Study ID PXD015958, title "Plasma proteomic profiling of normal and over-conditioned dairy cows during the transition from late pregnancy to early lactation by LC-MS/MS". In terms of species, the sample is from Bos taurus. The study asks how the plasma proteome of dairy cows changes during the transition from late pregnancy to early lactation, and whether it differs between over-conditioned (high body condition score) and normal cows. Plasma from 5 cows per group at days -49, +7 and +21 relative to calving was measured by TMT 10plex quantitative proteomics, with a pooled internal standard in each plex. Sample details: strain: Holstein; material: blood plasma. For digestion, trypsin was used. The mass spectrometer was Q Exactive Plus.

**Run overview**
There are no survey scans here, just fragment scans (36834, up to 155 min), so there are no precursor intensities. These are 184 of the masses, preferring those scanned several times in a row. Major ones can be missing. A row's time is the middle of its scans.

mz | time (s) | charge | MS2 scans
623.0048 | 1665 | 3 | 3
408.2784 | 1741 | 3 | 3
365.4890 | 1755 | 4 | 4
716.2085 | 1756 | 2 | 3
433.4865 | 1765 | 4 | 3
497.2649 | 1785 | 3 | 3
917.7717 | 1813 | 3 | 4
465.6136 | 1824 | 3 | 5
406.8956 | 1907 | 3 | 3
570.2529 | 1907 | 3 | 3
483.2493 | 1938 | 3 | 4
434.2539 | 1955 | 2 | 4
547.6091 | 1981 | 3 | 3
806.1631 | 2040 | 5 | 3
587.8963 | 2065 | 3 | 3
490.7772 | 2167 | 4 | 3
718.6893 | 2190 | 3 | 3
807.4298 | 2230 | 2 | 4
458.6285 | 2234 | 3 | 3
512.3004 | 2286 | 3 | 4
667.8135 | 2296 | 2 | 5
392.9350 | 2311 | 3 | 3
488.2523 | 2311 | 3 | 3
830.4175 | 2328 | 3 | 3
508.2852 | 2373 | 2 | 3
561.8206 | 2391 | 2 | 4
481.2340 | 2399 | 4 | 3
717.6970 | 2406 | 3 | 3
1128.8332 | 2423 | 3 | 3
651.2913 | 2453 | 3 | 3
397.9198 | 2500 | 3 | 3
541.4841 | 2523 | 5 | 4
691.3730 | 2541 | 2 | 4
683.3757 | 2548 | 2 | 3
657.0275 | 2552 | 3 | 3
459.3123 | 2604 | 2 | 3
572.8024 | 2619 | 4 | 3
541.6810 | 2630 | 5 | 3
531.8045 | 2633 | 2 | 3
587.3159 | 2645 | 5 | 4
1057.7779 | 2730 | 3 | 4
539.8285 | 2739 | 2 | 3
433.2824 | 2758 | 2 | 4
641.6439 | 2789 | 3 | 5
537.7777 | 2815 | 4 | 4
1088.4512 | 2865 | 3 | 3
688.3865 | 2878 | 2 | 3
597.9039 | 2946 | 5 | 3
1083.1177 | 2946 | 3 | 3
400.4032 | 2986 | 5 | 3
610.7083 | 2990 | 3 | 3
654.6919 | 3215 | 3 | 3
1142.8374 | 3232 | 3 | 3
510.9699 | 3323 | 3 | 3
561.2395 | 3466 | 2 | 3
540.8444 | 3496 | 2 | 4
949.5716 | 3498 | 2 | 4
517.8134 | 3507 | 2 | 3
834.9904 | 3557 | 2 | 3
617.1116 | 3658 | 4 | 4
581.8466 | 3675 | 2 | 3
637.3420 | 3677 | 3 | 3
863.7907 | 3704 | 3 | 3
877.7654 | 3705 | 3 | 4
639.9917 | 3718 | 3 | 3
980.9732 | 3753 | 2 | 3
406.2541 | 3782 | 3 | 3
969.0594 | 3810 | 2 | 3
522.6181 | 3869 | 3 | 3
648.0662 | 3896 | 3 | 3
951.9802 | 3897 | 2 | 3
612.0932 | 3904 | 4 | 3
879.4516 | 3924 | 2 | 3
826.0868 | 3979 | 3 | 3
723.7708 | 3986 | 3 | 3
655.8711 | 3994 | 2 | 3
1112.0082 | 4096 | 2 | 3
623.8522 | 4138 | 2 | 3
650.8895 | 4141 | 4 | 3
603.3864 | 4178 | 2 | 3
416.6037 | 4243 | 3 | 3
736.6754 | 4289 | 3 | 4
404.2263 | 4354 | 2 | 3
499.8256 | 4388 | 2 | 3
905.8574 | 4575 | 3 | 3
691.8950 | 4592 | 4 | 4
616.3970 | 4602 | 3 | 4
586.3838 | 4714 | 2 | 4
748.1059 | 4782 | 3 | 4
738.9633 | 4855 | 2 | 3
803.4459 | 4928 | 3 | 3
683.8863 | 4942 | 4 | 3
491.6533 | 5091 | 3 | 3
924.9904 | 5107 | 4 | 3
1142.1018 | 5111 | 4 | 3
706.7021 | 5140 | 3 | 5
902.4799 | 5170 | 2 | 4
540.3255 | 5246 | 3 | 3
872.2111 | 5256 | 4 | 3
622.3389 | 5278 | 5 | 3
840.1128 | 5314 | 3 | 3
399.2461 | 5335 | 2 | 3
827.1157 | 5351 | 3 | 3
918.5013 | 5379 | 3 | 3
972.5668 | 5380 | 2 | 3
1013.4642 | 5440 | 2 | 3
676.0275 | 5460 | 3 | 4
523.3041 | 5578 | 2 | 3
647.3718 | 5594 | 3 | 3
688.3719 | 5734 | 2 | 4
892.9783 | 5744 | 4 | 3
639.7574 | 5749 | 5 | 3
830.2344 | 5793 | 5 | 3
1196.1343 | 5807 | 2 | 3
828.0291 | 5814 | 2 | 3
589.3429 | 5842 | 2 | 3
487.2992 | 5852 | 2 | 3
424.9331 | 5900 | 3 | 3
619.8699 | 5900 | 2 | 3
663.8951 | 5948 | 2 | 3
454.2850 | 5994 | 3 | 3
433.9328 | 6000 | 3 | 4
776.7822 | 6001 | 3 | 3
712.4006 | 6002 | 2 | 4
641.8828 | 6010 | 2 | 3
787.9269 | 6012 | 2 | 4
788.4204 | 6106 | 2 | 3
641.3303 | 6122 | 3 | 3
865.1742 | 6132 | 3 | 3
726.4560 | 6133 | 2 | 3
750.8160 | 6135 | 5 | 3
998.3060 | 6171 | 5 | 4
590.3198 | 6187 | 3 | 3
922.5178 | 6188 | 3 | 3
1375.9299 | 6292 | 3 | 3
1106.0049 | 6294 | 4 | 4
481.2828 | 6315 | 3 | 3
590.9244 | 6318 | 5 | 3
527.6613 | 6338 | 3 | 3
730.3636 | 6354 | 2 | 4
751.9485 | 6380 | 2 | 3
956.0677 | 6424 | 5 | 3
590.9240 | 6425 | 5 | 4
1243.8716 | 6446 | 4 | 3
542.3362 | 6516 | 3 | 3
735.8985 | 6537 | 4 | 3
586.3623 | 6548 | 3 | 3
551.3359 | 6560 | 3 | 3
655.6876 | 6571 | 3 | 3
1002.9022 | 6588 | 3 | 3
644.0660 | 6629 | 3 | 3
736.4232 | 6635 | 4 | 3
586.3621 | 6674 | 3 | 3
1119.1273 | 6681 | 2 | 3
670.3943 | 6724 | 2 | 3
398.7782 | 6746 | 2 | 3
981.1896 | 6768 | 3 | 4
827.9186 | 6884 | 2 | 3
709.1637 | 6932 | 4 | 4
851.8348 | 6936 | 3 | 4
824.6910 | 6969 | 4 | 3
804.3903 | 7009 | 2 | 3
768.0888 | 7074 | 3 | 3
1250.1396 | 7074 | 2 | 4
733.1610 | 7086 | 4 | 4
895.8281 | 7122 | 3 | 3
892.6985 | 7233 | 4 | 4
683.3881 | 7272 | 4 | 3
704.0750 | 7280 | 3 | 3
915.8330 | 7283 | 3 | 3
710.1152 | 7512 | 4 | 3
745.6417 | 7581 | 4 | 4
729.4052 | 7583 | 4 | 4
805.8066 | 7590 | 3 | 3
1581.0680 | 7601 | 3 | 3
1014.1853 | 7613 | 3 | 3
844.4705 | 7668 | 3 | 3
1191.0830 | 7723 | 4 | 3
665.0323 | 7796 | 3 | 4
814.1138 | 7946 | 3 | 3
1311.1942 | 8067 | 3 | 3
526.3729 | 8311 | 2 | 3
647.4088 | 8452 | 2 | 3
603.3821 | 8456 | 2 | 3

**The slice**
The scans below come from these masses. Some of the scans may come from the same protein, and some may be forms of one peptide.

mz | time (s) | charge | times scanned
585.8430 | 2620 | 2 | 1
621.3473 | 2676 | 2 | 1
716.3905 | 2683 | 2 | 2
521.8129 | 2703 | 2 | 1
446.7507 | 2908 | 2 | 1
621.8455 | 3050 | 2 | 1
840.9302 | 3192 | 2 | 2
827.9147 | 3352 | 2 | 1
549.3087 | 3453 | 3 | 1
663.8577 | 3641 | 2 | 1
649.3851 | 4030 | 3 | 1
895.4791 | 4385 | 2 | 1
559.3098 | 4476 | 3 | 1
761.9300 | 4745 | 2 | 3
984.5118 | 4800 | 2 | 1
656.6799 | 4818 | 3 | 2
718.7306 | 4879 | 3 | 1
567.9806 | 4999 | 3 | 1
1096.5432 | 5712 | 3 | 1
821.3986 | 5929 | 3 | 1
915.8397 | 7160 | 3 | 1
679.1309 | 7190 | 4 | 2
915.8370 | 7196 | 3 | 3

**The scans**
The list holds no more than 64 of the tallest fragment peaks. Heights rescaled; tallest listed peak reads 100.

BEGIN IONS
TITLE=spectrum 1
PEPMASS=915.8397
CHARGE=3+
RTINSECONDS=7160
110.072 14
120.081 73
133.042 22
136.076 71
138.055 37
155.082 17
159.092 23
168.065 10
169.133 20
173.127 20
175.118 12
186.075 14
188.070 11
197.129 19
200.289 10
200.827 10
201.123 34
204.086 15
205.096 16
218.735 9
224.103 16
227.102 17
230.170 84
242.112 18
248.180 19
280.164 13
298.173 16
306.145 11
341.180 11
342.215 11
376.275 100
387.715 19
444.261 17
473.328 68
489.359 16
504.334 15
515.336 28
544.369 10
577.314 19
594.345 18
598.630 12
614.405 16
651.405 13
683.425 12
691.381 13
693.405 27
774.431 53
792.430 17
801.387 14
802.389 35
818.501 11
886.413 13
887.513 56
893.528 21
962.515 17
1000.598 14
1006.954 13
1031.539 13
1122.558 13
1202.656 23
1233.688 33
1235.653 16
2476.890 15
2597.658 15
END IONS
Likeliest peptide: [TMT6plex]-ATLVC[Carbamidomethyl]LISDFYPGSVTVVW[Dioxidation]K[TMT6plex] 90%
From: Immunoglobulin light chain, lambda gene cluster (IGL@, Q1RMN8)
Matched peaks:
ion	m/z
immonium F	120.08
immonium C(cam)	133.04
immonium Y	136.08
immonium W	159.09
int(PGS-H2O)	224.10
whole tag	230.17
int(PGS)	242.11
int(PGSV)	341.18
y1	376.28
b3	515.34
y2-NH3	577.31
y2	594.35
b4	614.41
y3	693.41
b5	774.43
b6	887.51
y5	893.53
b7	1000.60
b9	1202.66
y9	1233.69

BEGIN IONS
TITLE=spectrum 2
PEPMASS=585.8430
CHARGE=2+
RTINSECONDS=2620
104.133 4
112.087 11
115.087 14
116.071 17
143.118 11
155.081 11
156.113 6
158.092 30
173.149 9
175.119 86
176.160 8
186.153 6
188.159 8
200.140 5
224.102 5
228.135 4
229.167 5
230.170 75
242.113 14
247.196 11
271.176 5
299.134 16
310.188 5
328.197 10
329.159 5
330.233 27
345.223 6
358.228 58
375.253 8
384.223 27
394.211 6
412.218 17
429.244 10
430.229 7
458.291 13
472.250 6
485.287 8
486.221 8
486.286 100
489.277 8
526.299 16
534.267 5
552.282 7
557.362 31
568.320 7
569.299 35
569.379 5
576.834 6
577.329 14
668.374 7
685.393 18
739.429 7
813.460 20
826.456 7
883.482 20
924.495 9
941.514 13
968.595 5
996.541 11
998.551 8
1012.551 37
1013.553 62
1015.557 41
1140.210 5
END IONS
Likeliest peptide: [TMT6plex]-QQVPGSGLR 99%
From: Immunoglobulin light chain, lambda gene cluster (IGL@, Q1RMN8)
Matched peaks:
ion	m/z
immonium R-NH3	112.09
int(PG)	155.08
y1-NH3	158.09
y1	175.12
int(QV-CO)	200.14
int(PGS-H2O)	224.10
int(QV)	228.14
whole tag	230.17
int(PGS)	242.11
y2-NH3	271.18
int(PGSG)	299.13
y3-NH3	328.20
a1	330.23
y3	345.22
b1	358.23
int(PGSGL)	412.22
a2	458.29
y5-NH3	472.25
b2	486.29
y5	489.28
a3	557.36
y6-NH3	569.30
precursor-H2O++	576.83
precursor-NH3++	577.33
y7-NH3	668.37
y7	685.39
b5	739.43
y8	813.46
b6	826.46
b7	883.48

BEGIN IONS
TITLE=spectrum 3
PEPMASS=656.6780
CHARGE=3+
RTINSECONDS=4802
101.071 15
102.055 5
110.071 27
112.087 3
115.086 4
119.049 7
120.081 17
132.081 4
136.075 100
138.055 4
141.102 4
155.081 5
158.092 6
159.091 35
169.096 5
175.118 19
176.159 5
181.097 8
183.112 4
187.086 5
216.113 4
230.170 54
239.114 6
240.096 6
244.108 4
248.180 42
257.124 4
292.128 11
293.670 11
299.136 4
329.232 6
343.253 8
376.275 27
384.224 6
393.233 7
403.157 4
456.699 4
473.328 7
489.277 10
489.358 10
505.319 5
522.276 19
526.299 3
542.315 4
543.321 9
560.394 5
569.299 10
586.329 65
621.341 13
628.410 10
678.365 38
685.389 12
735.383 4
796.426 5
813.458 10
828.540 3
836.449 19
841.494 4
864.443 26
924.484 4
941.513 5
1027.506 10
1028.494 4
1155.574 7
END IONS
Likeliest peptide: unknown

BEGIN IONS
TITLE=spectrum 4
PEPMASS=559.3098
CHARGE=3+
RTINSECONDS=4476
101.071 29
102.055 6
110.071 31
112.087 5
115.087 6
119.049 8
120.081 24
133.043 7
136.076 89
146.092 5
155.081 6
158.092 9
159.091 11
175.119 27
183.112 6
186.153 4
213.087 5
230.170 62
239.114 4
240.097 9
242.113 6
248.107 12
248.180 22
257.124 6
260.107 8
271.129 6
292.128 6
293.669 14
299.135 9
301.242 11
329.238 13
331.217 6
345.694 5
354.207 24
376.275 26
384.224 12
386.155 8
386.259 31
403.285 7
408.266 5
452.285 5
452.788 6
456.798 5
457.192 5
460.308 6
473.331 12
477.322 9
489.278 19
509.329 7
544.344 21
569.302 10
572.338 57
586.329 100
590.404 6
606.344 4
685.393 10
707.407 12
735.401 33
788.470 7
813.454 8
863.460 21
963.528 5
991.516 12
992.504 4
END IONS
Against scan 2, the neutral mass is about 505.24 Da heavier. Recurring here: that scan's y1, y5, y7 and y8. Moved by the same mass: that scan's b1 to 863.46 (b5 here), b2 to 991.52 (b6 here).
Likeliest peptide: [TMT6plex]-VGWYQQVPGSGLR 99%
From: Immunoglobulin light chain, lambda gene cluster (IGL@, Q1RMN8)
Matched peaks:
ion	m/z
immonium Q	101.07
immonium R-NH3	112.09
immonium Y	136.08
int(PG)	155.08
y1-NH3	158.09
immonium W	159.09
y1	175.12
whole tag	230.17
int(PGS)	242.11
int(QQ)	257.12
int(YQ)	292.13
y6++	293.67
int(PGSG)	299.14
a1	301.24
b1	329.24
b2	386.26
y5	489.28
a3	544.34
y6-NH3	569.30
b3	572.34
y6	586.33
y7	685.39
a4	707.41
b4	735.40
y8	813.45
b5	863.46
a6	963.53
b6	991.52

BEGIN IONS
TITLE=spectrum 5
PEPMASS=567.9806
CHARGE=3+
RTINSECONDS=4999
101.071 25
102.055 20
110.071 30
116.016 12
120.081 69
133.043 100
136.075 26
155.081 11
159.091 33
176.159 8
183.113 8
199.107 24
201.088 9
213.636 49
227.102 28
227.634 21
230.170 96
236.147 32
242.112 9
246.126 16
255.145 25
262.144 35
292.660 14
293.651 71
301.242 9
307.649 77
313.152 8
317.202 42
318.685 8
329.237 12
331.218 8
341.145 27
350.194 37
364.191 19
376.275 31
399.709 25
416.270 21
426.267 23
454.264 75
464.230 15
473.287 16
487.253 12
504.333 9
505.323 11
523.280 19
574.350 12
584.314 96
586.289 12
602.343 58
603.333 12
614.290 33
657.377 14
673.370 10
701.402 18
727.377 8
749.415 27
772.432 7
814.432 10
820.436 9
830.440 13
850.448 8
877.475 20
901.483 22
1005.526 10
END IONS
Likeliest peptide: [TMT6plex]-VSWFQQIPGSAPR 99%
From: a variant or close relative of Immunoglobulin light chain, lambda gene cluster (IGL@, Q1RMN8)
Matched peaks:
ion	m/z
immonium Q	101.07
immonium F	120.08
immonium W	159.09
whole tag	230.17
int(PGS)	242.11
y2-NH3	255.15
y6++	292.66
a1	301.24
b1	329.24
b2	416.27
y5	487.25
a3	574.35
y6	584.31
b3	602.34
b4	749.42
b5	877.48
b6	1005.53

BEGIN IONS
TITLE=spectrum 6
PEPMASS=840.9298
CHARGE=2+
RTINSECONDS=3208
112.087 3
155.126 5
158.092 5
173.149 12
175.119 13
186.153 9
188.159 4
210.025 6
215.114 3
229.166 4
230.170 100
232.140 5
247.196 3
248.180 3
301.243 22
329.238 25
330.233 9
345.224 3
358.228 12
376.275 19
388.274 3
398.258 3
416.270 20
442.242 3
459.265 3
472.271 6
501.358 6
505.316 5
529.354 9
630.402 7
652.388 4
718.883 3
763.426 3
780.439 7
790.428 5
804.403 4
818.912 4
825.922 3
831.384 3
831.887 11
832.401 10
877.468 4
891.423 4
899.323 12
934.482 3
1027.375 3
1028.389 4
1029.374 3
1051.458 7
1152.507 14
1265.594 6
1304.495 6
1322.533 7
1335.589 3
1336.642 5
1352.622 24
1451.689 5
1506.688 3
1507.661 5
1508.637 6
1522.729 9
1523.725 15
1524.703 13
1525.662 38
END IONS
Likeliest peptide: [TMT6plex]-VSITC[Carbamidomethyl]SGSSNNIGR 99%
From: a variant or close relative of Immunoglobulin light chain, lambda gene cluster (IGL@, Q1RMN8)
Matched peaks:
ion	m/z
immonium R-NH3	112.09
y1-NH3	158.09
y1	175.12
y2-NH3	215.11
whole tag	230.17
y2	232.14
a1	301.24
b1	329.24
y3	345.22
a2	388.27
b2-H2O	398.26
b2	416.27
y4-NH3	442.24
y4	459.27
a3	501.36
b3	529.35
b4	630.40
b5	790.43
y8	804.40
b6	877.47
y9	891.42
b7	934.48
y10	1051.46
y11	1152.51
y12	1265.59
y13-NH3	1335.59
b11	1336.64
y13	1352.62

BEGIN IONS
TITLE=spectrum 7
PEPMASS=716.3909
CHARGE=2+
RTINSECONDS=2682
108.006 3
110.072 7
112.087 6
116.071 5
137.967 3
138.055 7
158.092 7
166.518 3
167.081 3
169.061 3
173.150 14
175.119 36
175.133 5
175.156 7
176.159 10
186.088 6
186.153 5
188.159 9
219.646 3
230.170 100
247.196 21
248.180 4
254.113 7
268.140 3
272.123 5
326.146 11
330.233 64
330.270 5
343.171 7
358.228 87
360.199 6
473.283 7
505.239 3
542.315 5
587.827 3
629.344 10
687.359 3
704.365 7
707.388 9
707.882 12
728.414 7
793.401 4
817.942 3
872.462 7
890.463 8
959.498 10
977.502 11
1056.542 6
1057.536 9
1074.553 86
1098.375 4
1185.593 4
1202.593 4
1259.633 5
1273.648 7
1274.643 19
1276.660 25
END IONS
Likeliest peptide: [TMT6plex]-QPSSVSGSLGQR 99%
From: Immunoglobulin light chain, lambda gene cluster (IGL@, Q1RMN8)
Matched peaks:
ion	m/z
immonium R-NH3	112.09
y1-NH3	158.09
y1	175.12
int(GQ)	186.09
whole tag	230.17
int(PSS-H2O)	254.11
int(PSS)	272.12
a1	330.23
y3-NH3	343.17
b1	358.23
y3	360.20
y4	473.28
b3	542.32
b4	629.34
y7	704.37
precursor-H2O++	707.39
precursor-NH3++	707.88
b5	728.41
b7	872.46
y9	890.46
b8	959.50
y10	977.50
y11-H2O	1056.54
y11-H2O isotope	1057.54
y11	1074.55

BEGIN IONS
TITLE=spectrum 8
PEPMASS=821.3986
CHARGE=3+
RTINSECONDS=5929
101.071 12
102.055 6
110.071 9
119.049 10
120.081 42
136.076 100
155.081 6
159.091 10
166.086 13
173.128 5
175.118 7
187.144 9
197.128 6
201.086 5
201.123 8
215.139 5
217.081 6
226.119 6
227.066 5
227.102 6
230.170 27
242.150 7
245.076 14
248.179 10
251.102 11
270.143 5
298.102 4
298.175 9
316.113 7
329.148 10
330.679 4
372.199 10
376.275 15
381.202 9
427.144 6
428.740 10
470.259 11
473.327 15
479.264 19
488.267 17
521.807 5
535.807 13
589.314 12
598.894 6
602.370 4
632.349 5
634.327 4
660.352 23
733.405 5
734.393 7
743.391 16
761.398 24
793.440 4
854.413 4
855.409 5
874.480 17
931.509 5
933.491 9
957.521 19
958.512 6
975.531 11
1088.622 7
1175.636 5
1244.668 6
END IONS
Likeliest peptide: [TMT6plex]-SGNTATLTISSLQAEDEADYF 99%
From: Immunoglobulin light chain, lambda gene cluster (IGL@, Q1RMN8)
Matched peaks:
ion	m/z
immonium Q	101.07
immonium E	102.06
immonium F	120.08
immonium Y	136.08
y1	166.09
int(IS-CO)	173.13
int(TL-CO)	187.14
int(TL-H2O)	197.13
int(AE)	201.09
int(IS)	201.12
int(TL)	215.14
int(ED-CO)	217.08
int(ED-H2O)	227.07
whole tag	230.17
int(LQ)	242.15
int(ED)	245.08
int(AED-H2O)	298.10
int(AED)	316.11
y2	329.15
b3-H2O	470.26
b3	488.27
b4	589.31
b5	660.35
a6	733.41
b6-H2O	743.39
b6	761.40
b7	874.48
b8-H2O	957.52
b8-NH3	958.51
b8	975.53
b9	1088.62
b10	1175.64
b11-H2O	1244.67

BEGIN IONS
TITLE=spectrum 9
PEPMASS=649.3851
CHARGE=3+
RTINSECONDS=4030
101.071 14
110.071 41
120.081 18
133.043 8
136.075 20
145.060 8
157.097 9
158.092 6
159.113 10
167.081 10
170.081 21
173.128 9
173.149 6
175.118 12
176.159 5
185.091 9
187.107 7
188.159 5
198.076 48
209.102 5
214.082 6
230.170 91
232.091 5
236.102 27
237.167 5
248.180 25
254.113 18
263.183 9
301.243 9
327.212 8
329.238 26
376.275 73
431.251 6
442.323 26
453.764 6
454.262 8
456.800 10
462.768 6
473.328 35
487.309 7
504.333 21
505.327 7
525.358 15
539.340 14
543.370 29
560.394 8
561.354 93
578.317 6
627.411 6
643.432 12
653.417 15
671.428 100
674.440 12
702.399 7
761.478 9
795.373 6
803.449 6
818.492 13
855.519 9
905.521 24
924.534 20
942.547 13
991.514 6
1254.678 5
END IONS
Likeliest peptide: [TMT6plex]-VLTQPSSVSGSLGQK[TMT6plex] 99%
From: a variant or close relative of Immunoglobulin light chain, lambda gene cluster (IGL@, Q1RMN8)
Matched peaks:
ion	m/z
immonium Q	101.07
int(SG)	145.06
int(PS-CO)	157.10
int(SV-CO)	159.11
int(PS-H2O)	167.08
int(PS)	185.09
int(SV)	187.11
int(SGS-H2O)	214.08
whole tag	230.17
int(SGS)	232.09
a1	301.24
b1	329.24
y1	376.28
b2	442.32
y2-NH3	487.31
y2	504.33
b3-H2O	525.36
b3	543.37
y3	561.35
a4	643.43
b4-H2O	653.42
b4	671.43
y4	674.44
y5	761.48
y6	818.49
b6	855.52
y7	905.52
b7-H2O	924.53
b7	942.55
b11-H2O	1254.68

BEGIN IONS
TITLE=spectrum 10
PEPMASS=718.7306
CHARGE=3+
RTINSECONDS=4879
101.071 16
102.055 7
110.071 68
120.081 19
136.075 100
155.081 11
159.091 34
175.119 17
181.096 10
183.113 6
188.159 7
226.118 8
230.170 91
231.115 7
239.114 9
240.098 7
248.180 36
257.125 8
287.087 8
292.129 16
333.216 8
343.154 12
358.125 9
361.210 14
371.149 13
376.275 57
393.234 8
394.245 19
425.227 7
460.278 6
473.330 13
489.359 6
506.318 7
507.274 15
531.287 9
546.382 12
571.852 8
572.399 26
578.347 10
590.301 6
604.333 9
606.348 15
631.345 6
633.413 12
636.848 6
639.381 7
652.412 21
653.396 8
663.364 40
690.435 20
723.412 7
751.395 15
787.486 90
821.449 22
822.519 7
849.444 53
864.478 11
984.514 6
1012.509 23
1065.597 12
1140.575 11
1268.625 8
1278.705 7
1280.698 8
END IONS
Likeliest peptide: [TMT6plex]-YGVNWYQQVPGSGLK[TMT6plex] 99%
From: a variant or close relative of Immunoglobulin light chain, lambda gene cluster (IGL@, Q1RMN8)
Matched peaks:
ion	m/z
immonium Q	101.07
immonium Y	136.08
int(PG)	155.08
immonium W	159.09
whole tag	230.17
int(QQ)	257.13
int(YQ)	292.13
y1	376.28
b1	393.23
y6++	394.25
y2	489.36
y3	546.38
y4	633.41
b4	663.36
y5	690.44
y6	787.49
a5	821.45
b5	849.44
a6	984.51
b6	1012.51
b7	1140.58
b8	1268.63

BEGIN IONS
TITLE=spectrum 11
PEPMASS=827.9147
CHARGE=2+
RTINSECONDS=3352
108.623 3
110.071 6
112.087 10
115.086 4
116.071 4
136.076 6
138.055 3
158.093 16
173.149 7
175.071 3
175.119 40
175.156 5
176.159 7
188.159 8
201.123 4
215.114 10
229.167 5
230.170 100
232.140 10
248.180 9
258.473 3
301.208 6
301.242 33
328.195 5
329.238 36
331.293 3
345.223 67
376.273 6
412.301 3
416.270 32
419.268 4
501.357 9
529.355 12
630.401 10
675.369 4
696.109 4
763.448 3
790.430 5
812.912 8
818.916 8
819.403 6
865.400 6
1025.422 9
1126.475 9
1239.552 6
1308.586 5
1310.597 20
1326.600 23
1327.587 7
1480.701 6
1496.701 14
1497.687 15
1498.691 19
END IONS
Likeliest peptide: [TMT6plex]-VSITC[Carbamidomethyl]SGSSSN[Deamidated]IGR 99%
From: Immunoglobulin light chain, lambda gene cluster (IGL@, Q1RMN8)
Matched peaks:
ion	m/z
immonium R-NH3	112.09
y1-NH3	158.09
int(SS)	175.07
y1	175.12
int(SI)	201.12
y2-NH3	215.11
whole tag	230.17
y2	232.14
a1	301.24
y3-NH3	328.20
b1	329.24
y3	345.22
b2	416.27
a3	501.36
b3	529.36
b4	630.40
b5	790.43
precursor-H2O++	818.92
precursor-NH3++	819.40
y9	865.40
y10	1025.42
y11	1126.48
y12	1239.55
y13-H2O	1308.59
b11	1310.60
y13	1326.60
b13	1480.70

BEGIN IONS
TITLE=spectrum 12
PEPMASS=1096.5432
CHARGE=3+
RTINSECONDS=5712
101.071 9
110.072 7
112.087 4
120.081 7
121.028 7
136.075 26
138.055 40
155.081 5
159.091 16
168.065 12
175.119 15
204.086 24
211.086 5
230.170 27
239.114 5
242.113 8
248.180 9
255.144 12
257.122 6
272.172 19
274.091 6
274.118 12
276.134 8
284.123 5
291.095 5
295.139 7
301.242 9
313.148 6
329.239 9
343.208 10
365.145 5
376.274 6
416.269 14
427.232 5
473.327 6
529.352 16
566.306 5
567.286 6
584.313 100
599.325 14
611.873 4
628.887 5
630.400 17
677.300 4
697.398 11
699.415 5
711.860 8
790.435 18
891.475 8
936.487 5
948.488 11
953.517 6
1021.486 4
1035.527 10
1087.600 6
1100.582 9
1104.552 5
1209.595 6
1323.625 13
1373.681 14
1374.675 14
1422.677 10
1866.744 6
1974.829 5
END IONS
Likeliest peptide: [TMT6plex]-VSITC[Carbamidomethyl]SGSSTNVGNGYVSWYQLIPGSAPR at M+1 90%
Matched peaks:
ion	m/z
immonium Q	101.07
immonium R-NH3	112.09
immonium Y	136.08
int(PG)	155.08
immonium W	159.09
y1	175.12
whole tag	230.17
int(PGS)	242.11
y2-NH3	255.14
y2	272.17
int(SW)	274.12
a1	301.24
int(PGSA)	313.15
b1	329.24
y3	343.21
b2	416.27
b3	529.35
y6-H2O	566.31
y6-NH3	567.29
y6	584.31
b4	630.40
y7	697.40
b5	790.44
b10	1209.60
b11	1323.63

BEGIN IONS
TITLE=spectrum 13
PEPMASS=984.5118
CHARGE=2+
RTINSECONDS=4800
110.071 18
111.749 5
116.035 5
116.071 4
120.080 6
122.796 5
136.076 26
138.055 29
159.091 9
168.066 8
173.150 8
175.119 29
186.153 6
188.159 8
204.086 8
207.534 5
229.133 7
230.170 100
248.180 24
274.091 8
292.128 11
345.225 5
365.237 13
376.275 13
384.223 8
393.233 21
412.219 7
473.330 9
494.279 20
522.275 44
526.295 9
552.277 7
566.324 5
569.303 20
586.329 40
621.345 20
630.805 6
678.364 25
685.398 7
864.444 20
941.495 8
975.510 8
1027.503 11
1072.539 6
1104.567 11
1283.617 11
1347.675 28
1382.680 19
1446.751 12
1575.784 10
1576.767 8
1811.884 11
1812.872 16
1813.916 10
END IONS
Likeliest peptide: unidentified

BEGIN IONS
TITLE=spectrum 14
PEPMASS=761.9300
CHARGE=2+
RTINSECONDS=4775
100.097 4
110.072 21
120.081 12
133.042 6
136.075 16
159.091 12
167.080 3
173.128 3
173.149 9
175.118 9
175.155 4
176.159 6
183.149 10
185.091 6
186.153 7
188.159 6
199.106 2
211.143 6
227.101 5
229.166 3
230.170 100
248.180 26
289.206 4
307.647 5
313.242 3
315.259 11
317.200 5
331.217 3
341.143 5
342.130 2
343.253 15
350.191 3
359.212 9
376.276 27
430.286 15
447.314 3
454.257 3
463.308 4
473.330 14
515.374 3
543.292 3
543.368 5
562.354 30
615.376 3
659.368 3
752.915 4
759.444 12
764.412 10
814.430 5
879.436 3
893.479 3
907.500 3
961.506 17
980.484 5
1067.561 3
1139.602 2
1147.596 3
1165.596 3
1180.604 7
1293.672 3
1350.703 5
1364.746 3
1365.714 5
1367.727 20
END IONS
Likeliest peptide: [TMT6plex]-LSLTDSDWK[TMT6plex] 99%
From: a variant or close relative of Immunoglobulin light chain, lambda gene cluster (IGL@, Q1RMN8)
Matched peaks:
ion	m/z
immonium W	159.09
whole tag	230.17
a1	315.26
b1	343.25
y1	376.28
b2	430.29
a3	515.37
b3	543.37
y2	562.35
y3-H2O	659.37
b5	759.44
y4	764.41
y5	879.44
b7	961.51
y6	980.48
y8	1180.60

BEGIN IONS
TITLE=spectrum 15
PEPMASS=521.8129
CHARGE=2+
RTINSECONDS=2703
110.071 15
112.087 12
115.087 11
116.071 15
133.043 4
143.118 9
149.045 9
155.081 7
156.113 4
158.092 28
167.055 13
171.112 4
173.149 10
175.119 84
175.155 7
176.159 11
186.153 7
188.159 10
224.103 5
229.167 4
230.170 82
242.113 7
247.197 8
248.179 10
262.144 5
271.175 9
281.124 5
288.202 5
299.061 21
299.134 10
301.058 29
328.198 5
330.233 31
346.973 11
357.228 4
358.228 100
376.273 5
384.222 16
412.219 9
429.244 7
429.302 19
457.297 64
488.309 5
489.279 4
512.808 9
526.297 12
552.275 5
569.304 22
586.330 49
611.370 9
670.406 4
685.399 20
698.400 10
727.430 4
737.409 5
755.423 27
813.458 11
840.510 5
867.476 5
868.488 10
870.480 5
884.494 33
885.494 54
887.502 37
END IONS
Relative to scan 2, the neutral mass is about 128.06 Da lighter. Shared peaks include that scan's b1, y1, y5 and y7. Moved by the same mass: that scan's b5 to 611.37 (b4 here), b6 to 698.40 (b5 here), b7 to 755.42 (b6 here).
Likeliest peptide: [TMT6plex]-QVPGSGLR 99%
From: Immunoglobulin light chain, lambda gene cluster (IGL@, Q1RMN8)
Matched peaks:
ion	m/z
immonium R-NH3	112.09
int(GL-CO)	143.12
int(PG)	155.08
y1-NH3	158.09
int(GL)	171.11
y1	175.12
int(PGS-H2O)	224.10
whole tag	230.17
int(PGS)	242.11
y2-NH3	271.18
y2	288.20
int(PGSG)	299.13
y3-NH3	328.20
a1	330.23
b1	358.23
int(PGSGL)	412.22
a2	429.30
b2	457.30
y5	489.28
precursor-H2O++	512.81
y6-NH3	569.30
y6	586.33
b4	611.37
a5	670.41
y7	685.40
b5	698.40
a6	727.43
b6-H2O	737.41
b6	755.42

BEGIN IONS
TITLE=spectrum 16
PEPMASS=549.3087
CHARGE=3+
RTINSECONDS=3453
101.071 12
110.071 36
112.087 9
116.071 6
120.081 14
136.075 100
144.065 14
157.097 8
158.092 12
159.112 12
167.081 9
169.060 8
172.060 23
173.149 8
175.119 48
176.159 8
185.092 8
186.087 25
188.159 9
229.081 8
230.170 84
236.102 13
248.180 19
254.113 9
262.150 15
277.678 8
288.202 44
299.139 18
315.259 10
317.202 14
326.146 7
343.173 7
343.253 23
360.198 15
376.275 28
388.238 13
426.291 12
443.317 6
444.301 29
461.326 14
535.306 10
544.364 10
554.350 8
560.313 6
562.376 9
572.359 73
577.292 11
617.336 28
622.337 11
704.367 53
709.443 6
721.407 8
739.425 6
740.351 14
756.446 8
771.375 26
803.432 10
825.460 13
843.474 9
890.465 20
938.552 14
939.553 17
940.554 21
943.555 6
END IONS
Against scan 7, this peptide measures about 214.14 Da heavier. The peaks in common include that scan's y1, y3, y7 and y9. Shifted by that mass: scan 7's b1 to 572.36 (b3 here), b3 to 756.45 (b5 here), b4 to 843.47 (b6 here).
Likeliest peptide: [TMT6plex]-LTQPSSVSGSLGQR 99%
From: Immunoglobulin light chain, lambda gene cluster (IGL@, Q1RMN8)
Matched peaks:
ion	m/z
immonium Q	101.07
immonium R-NH3	112.09
y1-NH3	158.09
y1	175.12
whole tag	230.17
a1	315.26
y3-NH3	343.17
b1	343.25
y3	360.20
b2-H2O	426.29
b2	444.30
a3	544.36
b3-H2O	554.35
y5	560.31
b3	572.36
y6	617.34
y7	704.37
b5	756.45
y8	803.43
b6-H2O	825.46
b6	843.47
y9	890.47

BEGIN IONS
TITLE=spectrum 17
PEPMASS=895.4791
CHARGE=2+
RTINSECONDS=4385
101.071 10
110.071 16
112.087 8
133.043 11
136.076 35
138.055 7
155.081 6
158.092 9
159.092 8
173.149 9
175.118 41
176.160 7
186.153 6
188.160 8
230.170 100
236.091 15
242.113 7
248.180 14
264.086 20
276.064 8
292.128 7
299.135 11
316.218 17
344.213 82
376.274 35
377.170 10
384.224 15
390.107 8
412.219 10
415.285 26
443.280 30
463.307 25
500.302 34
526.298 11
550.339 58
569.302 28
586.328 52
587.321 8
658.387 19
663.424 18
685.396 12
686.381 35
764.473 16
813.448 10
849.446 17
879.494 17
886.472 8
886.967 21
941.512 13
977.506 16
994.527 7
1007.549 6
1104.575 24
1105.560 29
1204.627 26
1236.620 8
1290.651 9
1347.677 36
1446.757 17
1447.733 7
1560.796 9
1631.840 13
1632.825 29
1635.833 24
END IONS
Compared with scan 4, this peptide measures about 114.04 Da heavier. Shared peaks include scan 4's y1, y6, y7 and y8. Shifted by that mass: scan 4's b1 to 443.28 (b2 here), b2 to 500.30 (b3 here), b3 to 686.38 (b4 here), b4 to 849.45 (b5 here), b5 to 977.51 (b6 here).
Likeliest peptide: [TMT6plex]-NVGWYQQVPGSGLR 99%
From: Immunoglobulin light chain, lambda gene cluster (IGL@, Q1RMN8)
Matched peaks:
ion	m/z
immonium Q	101.07
immonium R-NH3	112.09
immonium Y	136.08
int(PG)	155.08
y1-NH3	158.09
immonium W	159.09
y1	175.12
whole tag	230.17
int(PGS)	242.11
int(YQ)	292.13
int(PGSG)	299.14
a1	316.22
b1	344.21
int(PGSGL)	412.22
a2	415.29
b2	443.28
b3	500.30
y6-NH3	569.30
y6	586.33
a4	658.39
y7	685.40
b4	686.38
y8	813.45
b5	849.45
precursor-H2O++	886.47
precursor-NH3++	886.97
y9	941.51
b6	977.51
y10	1104.58
b7	1105.56
b8	1204.63
y11	1290.65
y12	1347.68
y13	1446.76

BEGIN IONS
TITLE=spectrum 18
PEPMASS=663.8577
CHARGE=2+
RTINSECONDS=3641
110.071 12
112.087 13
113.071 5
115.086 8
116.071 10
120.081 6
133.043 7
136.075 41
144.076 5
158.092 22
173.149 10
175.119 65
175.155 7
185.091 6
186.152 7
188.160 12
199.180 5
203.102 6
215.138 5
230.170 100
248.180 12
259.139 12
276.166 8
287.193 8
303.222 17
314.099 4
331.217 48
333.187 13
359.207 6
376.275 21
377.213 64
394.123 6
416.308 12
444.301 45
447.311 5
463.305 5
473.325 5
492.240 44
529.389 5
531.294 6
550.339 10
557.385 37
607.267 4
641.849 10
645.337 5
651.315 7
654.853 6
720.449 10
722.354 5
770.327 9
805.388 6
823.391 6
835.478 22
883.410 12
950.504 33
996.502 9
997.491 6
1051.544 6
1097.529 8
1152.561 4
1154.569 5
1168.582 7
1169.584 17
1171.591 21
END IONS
Likeliest peptide: unassigned

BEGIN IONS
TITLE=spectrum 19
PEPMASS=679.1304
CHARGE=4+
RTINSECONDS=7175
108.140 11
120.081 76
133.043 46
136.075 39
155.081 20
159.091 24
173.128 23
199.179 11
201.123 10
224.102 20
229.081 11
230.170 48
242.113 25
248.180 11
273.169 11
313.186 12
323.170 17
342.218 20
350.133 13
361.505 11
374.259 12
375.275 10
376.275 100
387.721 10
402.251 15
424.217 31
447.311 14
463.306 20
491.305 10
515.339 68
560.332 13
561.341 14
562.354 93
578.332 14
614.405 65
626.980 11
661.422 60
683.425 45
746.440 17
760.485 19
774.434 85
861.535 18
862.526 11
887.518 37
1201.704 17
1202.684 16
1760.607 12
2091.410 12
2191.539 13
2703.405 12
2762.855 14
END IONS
Compared with scan 1, the neutral mass is about 32.00 Da lighter. Shared peaks include that scan's b3, b4, b5, b6 and y1. Shifted by that mass: scan 1's y2 to 562.35, y5 to 861.54, y9 to 1201.70.
Likeliest peptide: [TMT6plex]-ATLVC[Carbamidomethyl]LISDFYPGSVTVVWK[TMT6plex] 99%
From: Immunoglobulin light chain, lambda gene cluster (IGL@, Q1RMN8)
Matched peaks:
ion	m/z
immonium F	120.08
immonium C(cam)	133.04
immonium Y	136.08
int(PG)	155.08
immonium W	159.09
int(IS-CO)	173.13
int(IS)	201.12
int(PGS-H2O)	224.10
whole tag	230.17
int(PGS)	242.11
y2-NH3++	273.17
int(SDF)	350.13
a2	374.26
y1	376.28
b2	402.25
b3	515.34
y2	562.35
b4	614.41
y3	661.42
a5	746.44
y4	760.49
b5	774.43
y5	861.54
b6	887.52
y9	1201.70

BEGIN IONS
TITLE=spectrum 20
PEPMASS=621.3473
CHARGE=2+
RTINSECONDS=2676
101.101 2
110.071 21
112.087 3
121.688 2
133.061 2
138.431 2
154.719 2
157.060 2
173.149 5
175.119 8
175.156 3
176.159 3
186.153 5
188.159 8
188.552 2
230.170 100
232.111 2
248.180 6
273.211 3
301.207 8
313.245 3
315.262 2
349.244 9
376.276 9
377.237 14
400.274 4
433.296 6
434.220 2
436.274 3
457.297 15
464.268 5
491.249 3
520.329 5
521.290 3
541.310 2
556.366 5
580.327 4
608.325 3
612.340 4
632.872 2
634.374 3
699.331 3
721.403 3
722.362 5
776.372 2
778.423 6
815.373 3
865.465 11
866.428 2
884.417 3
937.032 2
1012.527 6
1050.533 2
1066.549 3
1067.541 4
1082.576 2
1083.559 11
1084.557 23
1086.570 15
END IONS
Likeliest peptide: [TMT6plex]-FSGSK[TMT6plex]SGN 98%
From: Immunoglobulin light chain, lambda gene cluster (IGL@, Q1RMN8)
Matched peaks:
ion	m/z
y1	133.06
whole tag	230.17
a1	349.24
b1	377.24
a2	436.27
b2	464.27
b3	521.29
a4	580.33
b4	608.33
precursor-H2O++	612.34
y4	634.37
y5	721.40
y6	778.42
y7	865.47

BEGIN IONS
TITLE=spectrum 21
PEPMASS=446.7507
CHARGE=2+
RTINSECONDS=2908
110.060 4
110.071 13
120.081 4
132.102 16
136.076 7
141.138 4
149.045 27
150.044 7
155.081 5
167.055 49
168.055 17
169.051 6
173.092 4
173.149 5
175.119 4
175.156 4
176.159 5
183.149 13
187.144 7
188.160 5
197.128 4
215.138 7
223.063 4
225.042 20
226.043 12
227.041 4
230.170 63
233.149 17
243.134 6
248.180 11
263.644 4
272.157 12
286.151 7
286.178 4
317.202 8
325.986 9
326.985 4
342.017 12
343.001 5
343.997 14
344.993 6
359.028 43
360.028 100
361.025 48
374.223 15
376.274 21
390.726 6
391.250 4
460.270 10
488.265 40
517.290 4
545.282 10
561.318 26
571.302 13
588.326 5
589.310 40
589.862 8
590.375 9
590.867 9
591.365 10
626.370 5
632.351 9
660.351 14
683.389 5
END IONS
Relative to scan 8, the neutral mass is about 1569.69 Da lighter. Shared peaks include scan 8's b3, b4 and b5.
Likeliest peptide: [TMT6plex]-SGNTATL 98%
From: Immunoglobulin light chain, lambda gene cluster (IGL@, Q1RMN8)
Matched peaks:
ion	m/z
y1	132.10
y2-H2O	215.14
whole tag	230.17
y2	233.15
y3-H2O	286.18
b1	317.20
b2	374.22
a3	460.27
b3	488.27
a4	561.32
b4-H2O	571.30
b4	589.31
a5	632.35
b5	660.35

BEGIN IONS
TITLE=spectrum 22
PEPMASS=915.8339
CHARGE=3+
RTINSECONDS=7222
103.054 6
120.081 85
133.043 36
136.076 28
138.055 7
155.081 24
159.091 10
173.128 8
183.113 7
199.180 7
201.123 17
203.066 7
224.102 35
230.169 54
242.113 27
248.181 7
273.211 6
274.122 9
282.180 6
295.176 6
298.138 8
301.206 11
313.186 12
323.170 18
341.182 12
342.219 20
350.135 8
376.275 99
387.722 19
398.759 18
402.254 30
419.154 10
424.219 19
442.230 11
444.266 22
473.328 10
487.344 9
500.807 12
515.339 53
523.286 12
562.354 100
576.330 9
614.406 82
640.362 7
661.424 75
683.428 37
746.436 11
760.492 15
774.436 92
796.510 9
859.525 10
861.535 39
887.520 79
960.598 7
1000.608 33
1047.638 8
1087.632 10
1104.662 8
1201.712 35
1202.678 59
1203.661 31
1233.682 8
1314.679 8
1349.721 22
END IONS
Likeliest peptide: no peptide assigned

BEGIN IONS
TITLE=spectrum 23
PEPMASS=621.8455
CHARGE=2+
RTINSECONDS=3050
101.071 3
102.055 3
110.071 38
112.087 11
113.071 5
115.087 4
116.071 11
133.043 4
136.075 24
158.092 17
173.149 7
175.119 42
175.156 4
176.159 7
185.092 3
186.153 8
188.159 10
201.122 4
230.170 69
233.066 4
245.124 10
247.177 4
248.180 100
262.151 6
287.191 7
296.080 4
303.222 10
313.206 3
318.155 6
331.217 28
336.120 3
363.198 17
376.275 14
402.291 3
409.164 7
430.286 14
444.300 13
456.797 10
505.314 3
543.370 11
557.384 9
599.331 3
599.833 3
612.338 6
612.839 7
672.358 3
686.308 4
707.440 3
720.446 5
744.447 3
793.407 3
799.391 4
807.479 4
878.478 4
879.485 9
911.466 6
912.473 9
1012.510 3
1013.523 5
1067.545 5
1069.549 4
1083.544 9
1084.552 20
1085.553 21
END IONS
Likeliest peptide: [TMT6plex]-TIIYSSSSR 99%
From: Immunoglobulin light chain, lambda gene cluster (IGL@, Q1RMN8)
Matched peaks:
ion	m/z
immonium R-NH3	112.09
immonium Y	136.08
y1-NH3	158.09
y1	175.12
whole tag	230.17
y2-NH3	245.12
y2	262.15
a1	303.22
b1	331.22
b2	444.30
b3	557.38
precursor-H2O++	612.84
y6	686.31
b4	720.45
y7	799.39
b5	807.48
y8	912.47

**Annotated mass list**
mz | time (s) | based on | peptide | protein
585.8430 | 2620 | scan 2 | [TMT6plex]-QQVPGSGLR | IGL@
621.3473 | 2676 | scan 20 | [TMT6plex]-FSGSK[TMT6plex]SGN | IGL@
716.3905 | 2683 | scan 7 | [TMT6plex]-QPSSVSGSLGQR | IGL@
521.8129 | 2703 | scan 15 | [TMT6plex]-QVPGSGLR | IGL@
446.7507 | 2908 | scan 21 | [TMT6plex]-SGNTATL | IGL@
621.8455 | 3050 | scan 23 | [TMT6plex]-TIIYSSSSR | IGL@
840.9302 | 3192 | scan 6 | [TMT6plex]-VSITC[Carbamidomethyl]SGSSNNIGR | a variant or close relative of IGL@
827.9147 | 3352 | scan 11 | [TMT6plex]-VSITC[Carbamidomethyl]SGSSSN[Deamidated]IGR | IGL@
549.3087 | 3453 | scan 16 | [TMT6plex]-LTQPSSVSGSLGQR | IGL@
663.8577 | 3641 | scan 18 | not assigned | -
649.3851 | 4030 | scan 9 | [TMT6plex]-VLTQPSSVSGSLGQK[TMT6plex] | a variant or close relative of IGL@
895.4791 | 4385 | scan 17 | [TMT6plex]-NVGWYQQVPGSGLR | IGL@
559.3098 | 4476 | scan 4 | [TMT6plex]-VGWYQQVPGSGLR | IGL@
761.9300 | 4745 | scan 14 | [TMT6plex]-LSLTDSDWK[TMT6plex] | a variant or close relative of IGL@
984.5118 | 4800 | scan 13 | not assigned | -
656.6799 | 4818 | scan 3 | not assigned | -
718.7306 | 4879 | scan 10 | [TMT6plex]-YGVNWYQQVPGSGLK[TMT6plex] | a variant or close relative of IGL@
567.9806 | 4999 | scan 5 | [TMT6plex]-VSWFQQIPGSAPR | a variant or close relative of IGL@
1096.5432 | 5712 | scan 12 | [TMT6plex]-VSITC[Carbamidomethyl]SGSSTNVGNGYVSWYQLIPGSAPR at M+1 | -
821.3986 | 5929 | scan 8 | [TMT6plex]-SGNTATLTISSLQAEDEADYF | IGL@
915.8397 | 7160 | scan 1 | [TMT6plex]-ATLVC[Carbamidomethyl]LISDFYPGSVTVVW[Dioxidation]K[TMT6plex] | IGL@
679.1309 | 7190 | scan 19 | [TMT6plex]-ATLVC[Carbamidomethyl]LISDFYPGSVTVVWK[TMT6plex] | IGL@
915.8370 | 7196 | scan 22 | not assigned | -

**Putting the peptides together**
- Scans 1, 2, 4, 5, 6, 7, 8, 9, 10, 11, 14, 15, 16, 17, 19, 20, 21 and 23: 17 peptides of Immunoglobulin light chain, lambda gene cluster (IGL@, Q1RMN8) or of its close relatives.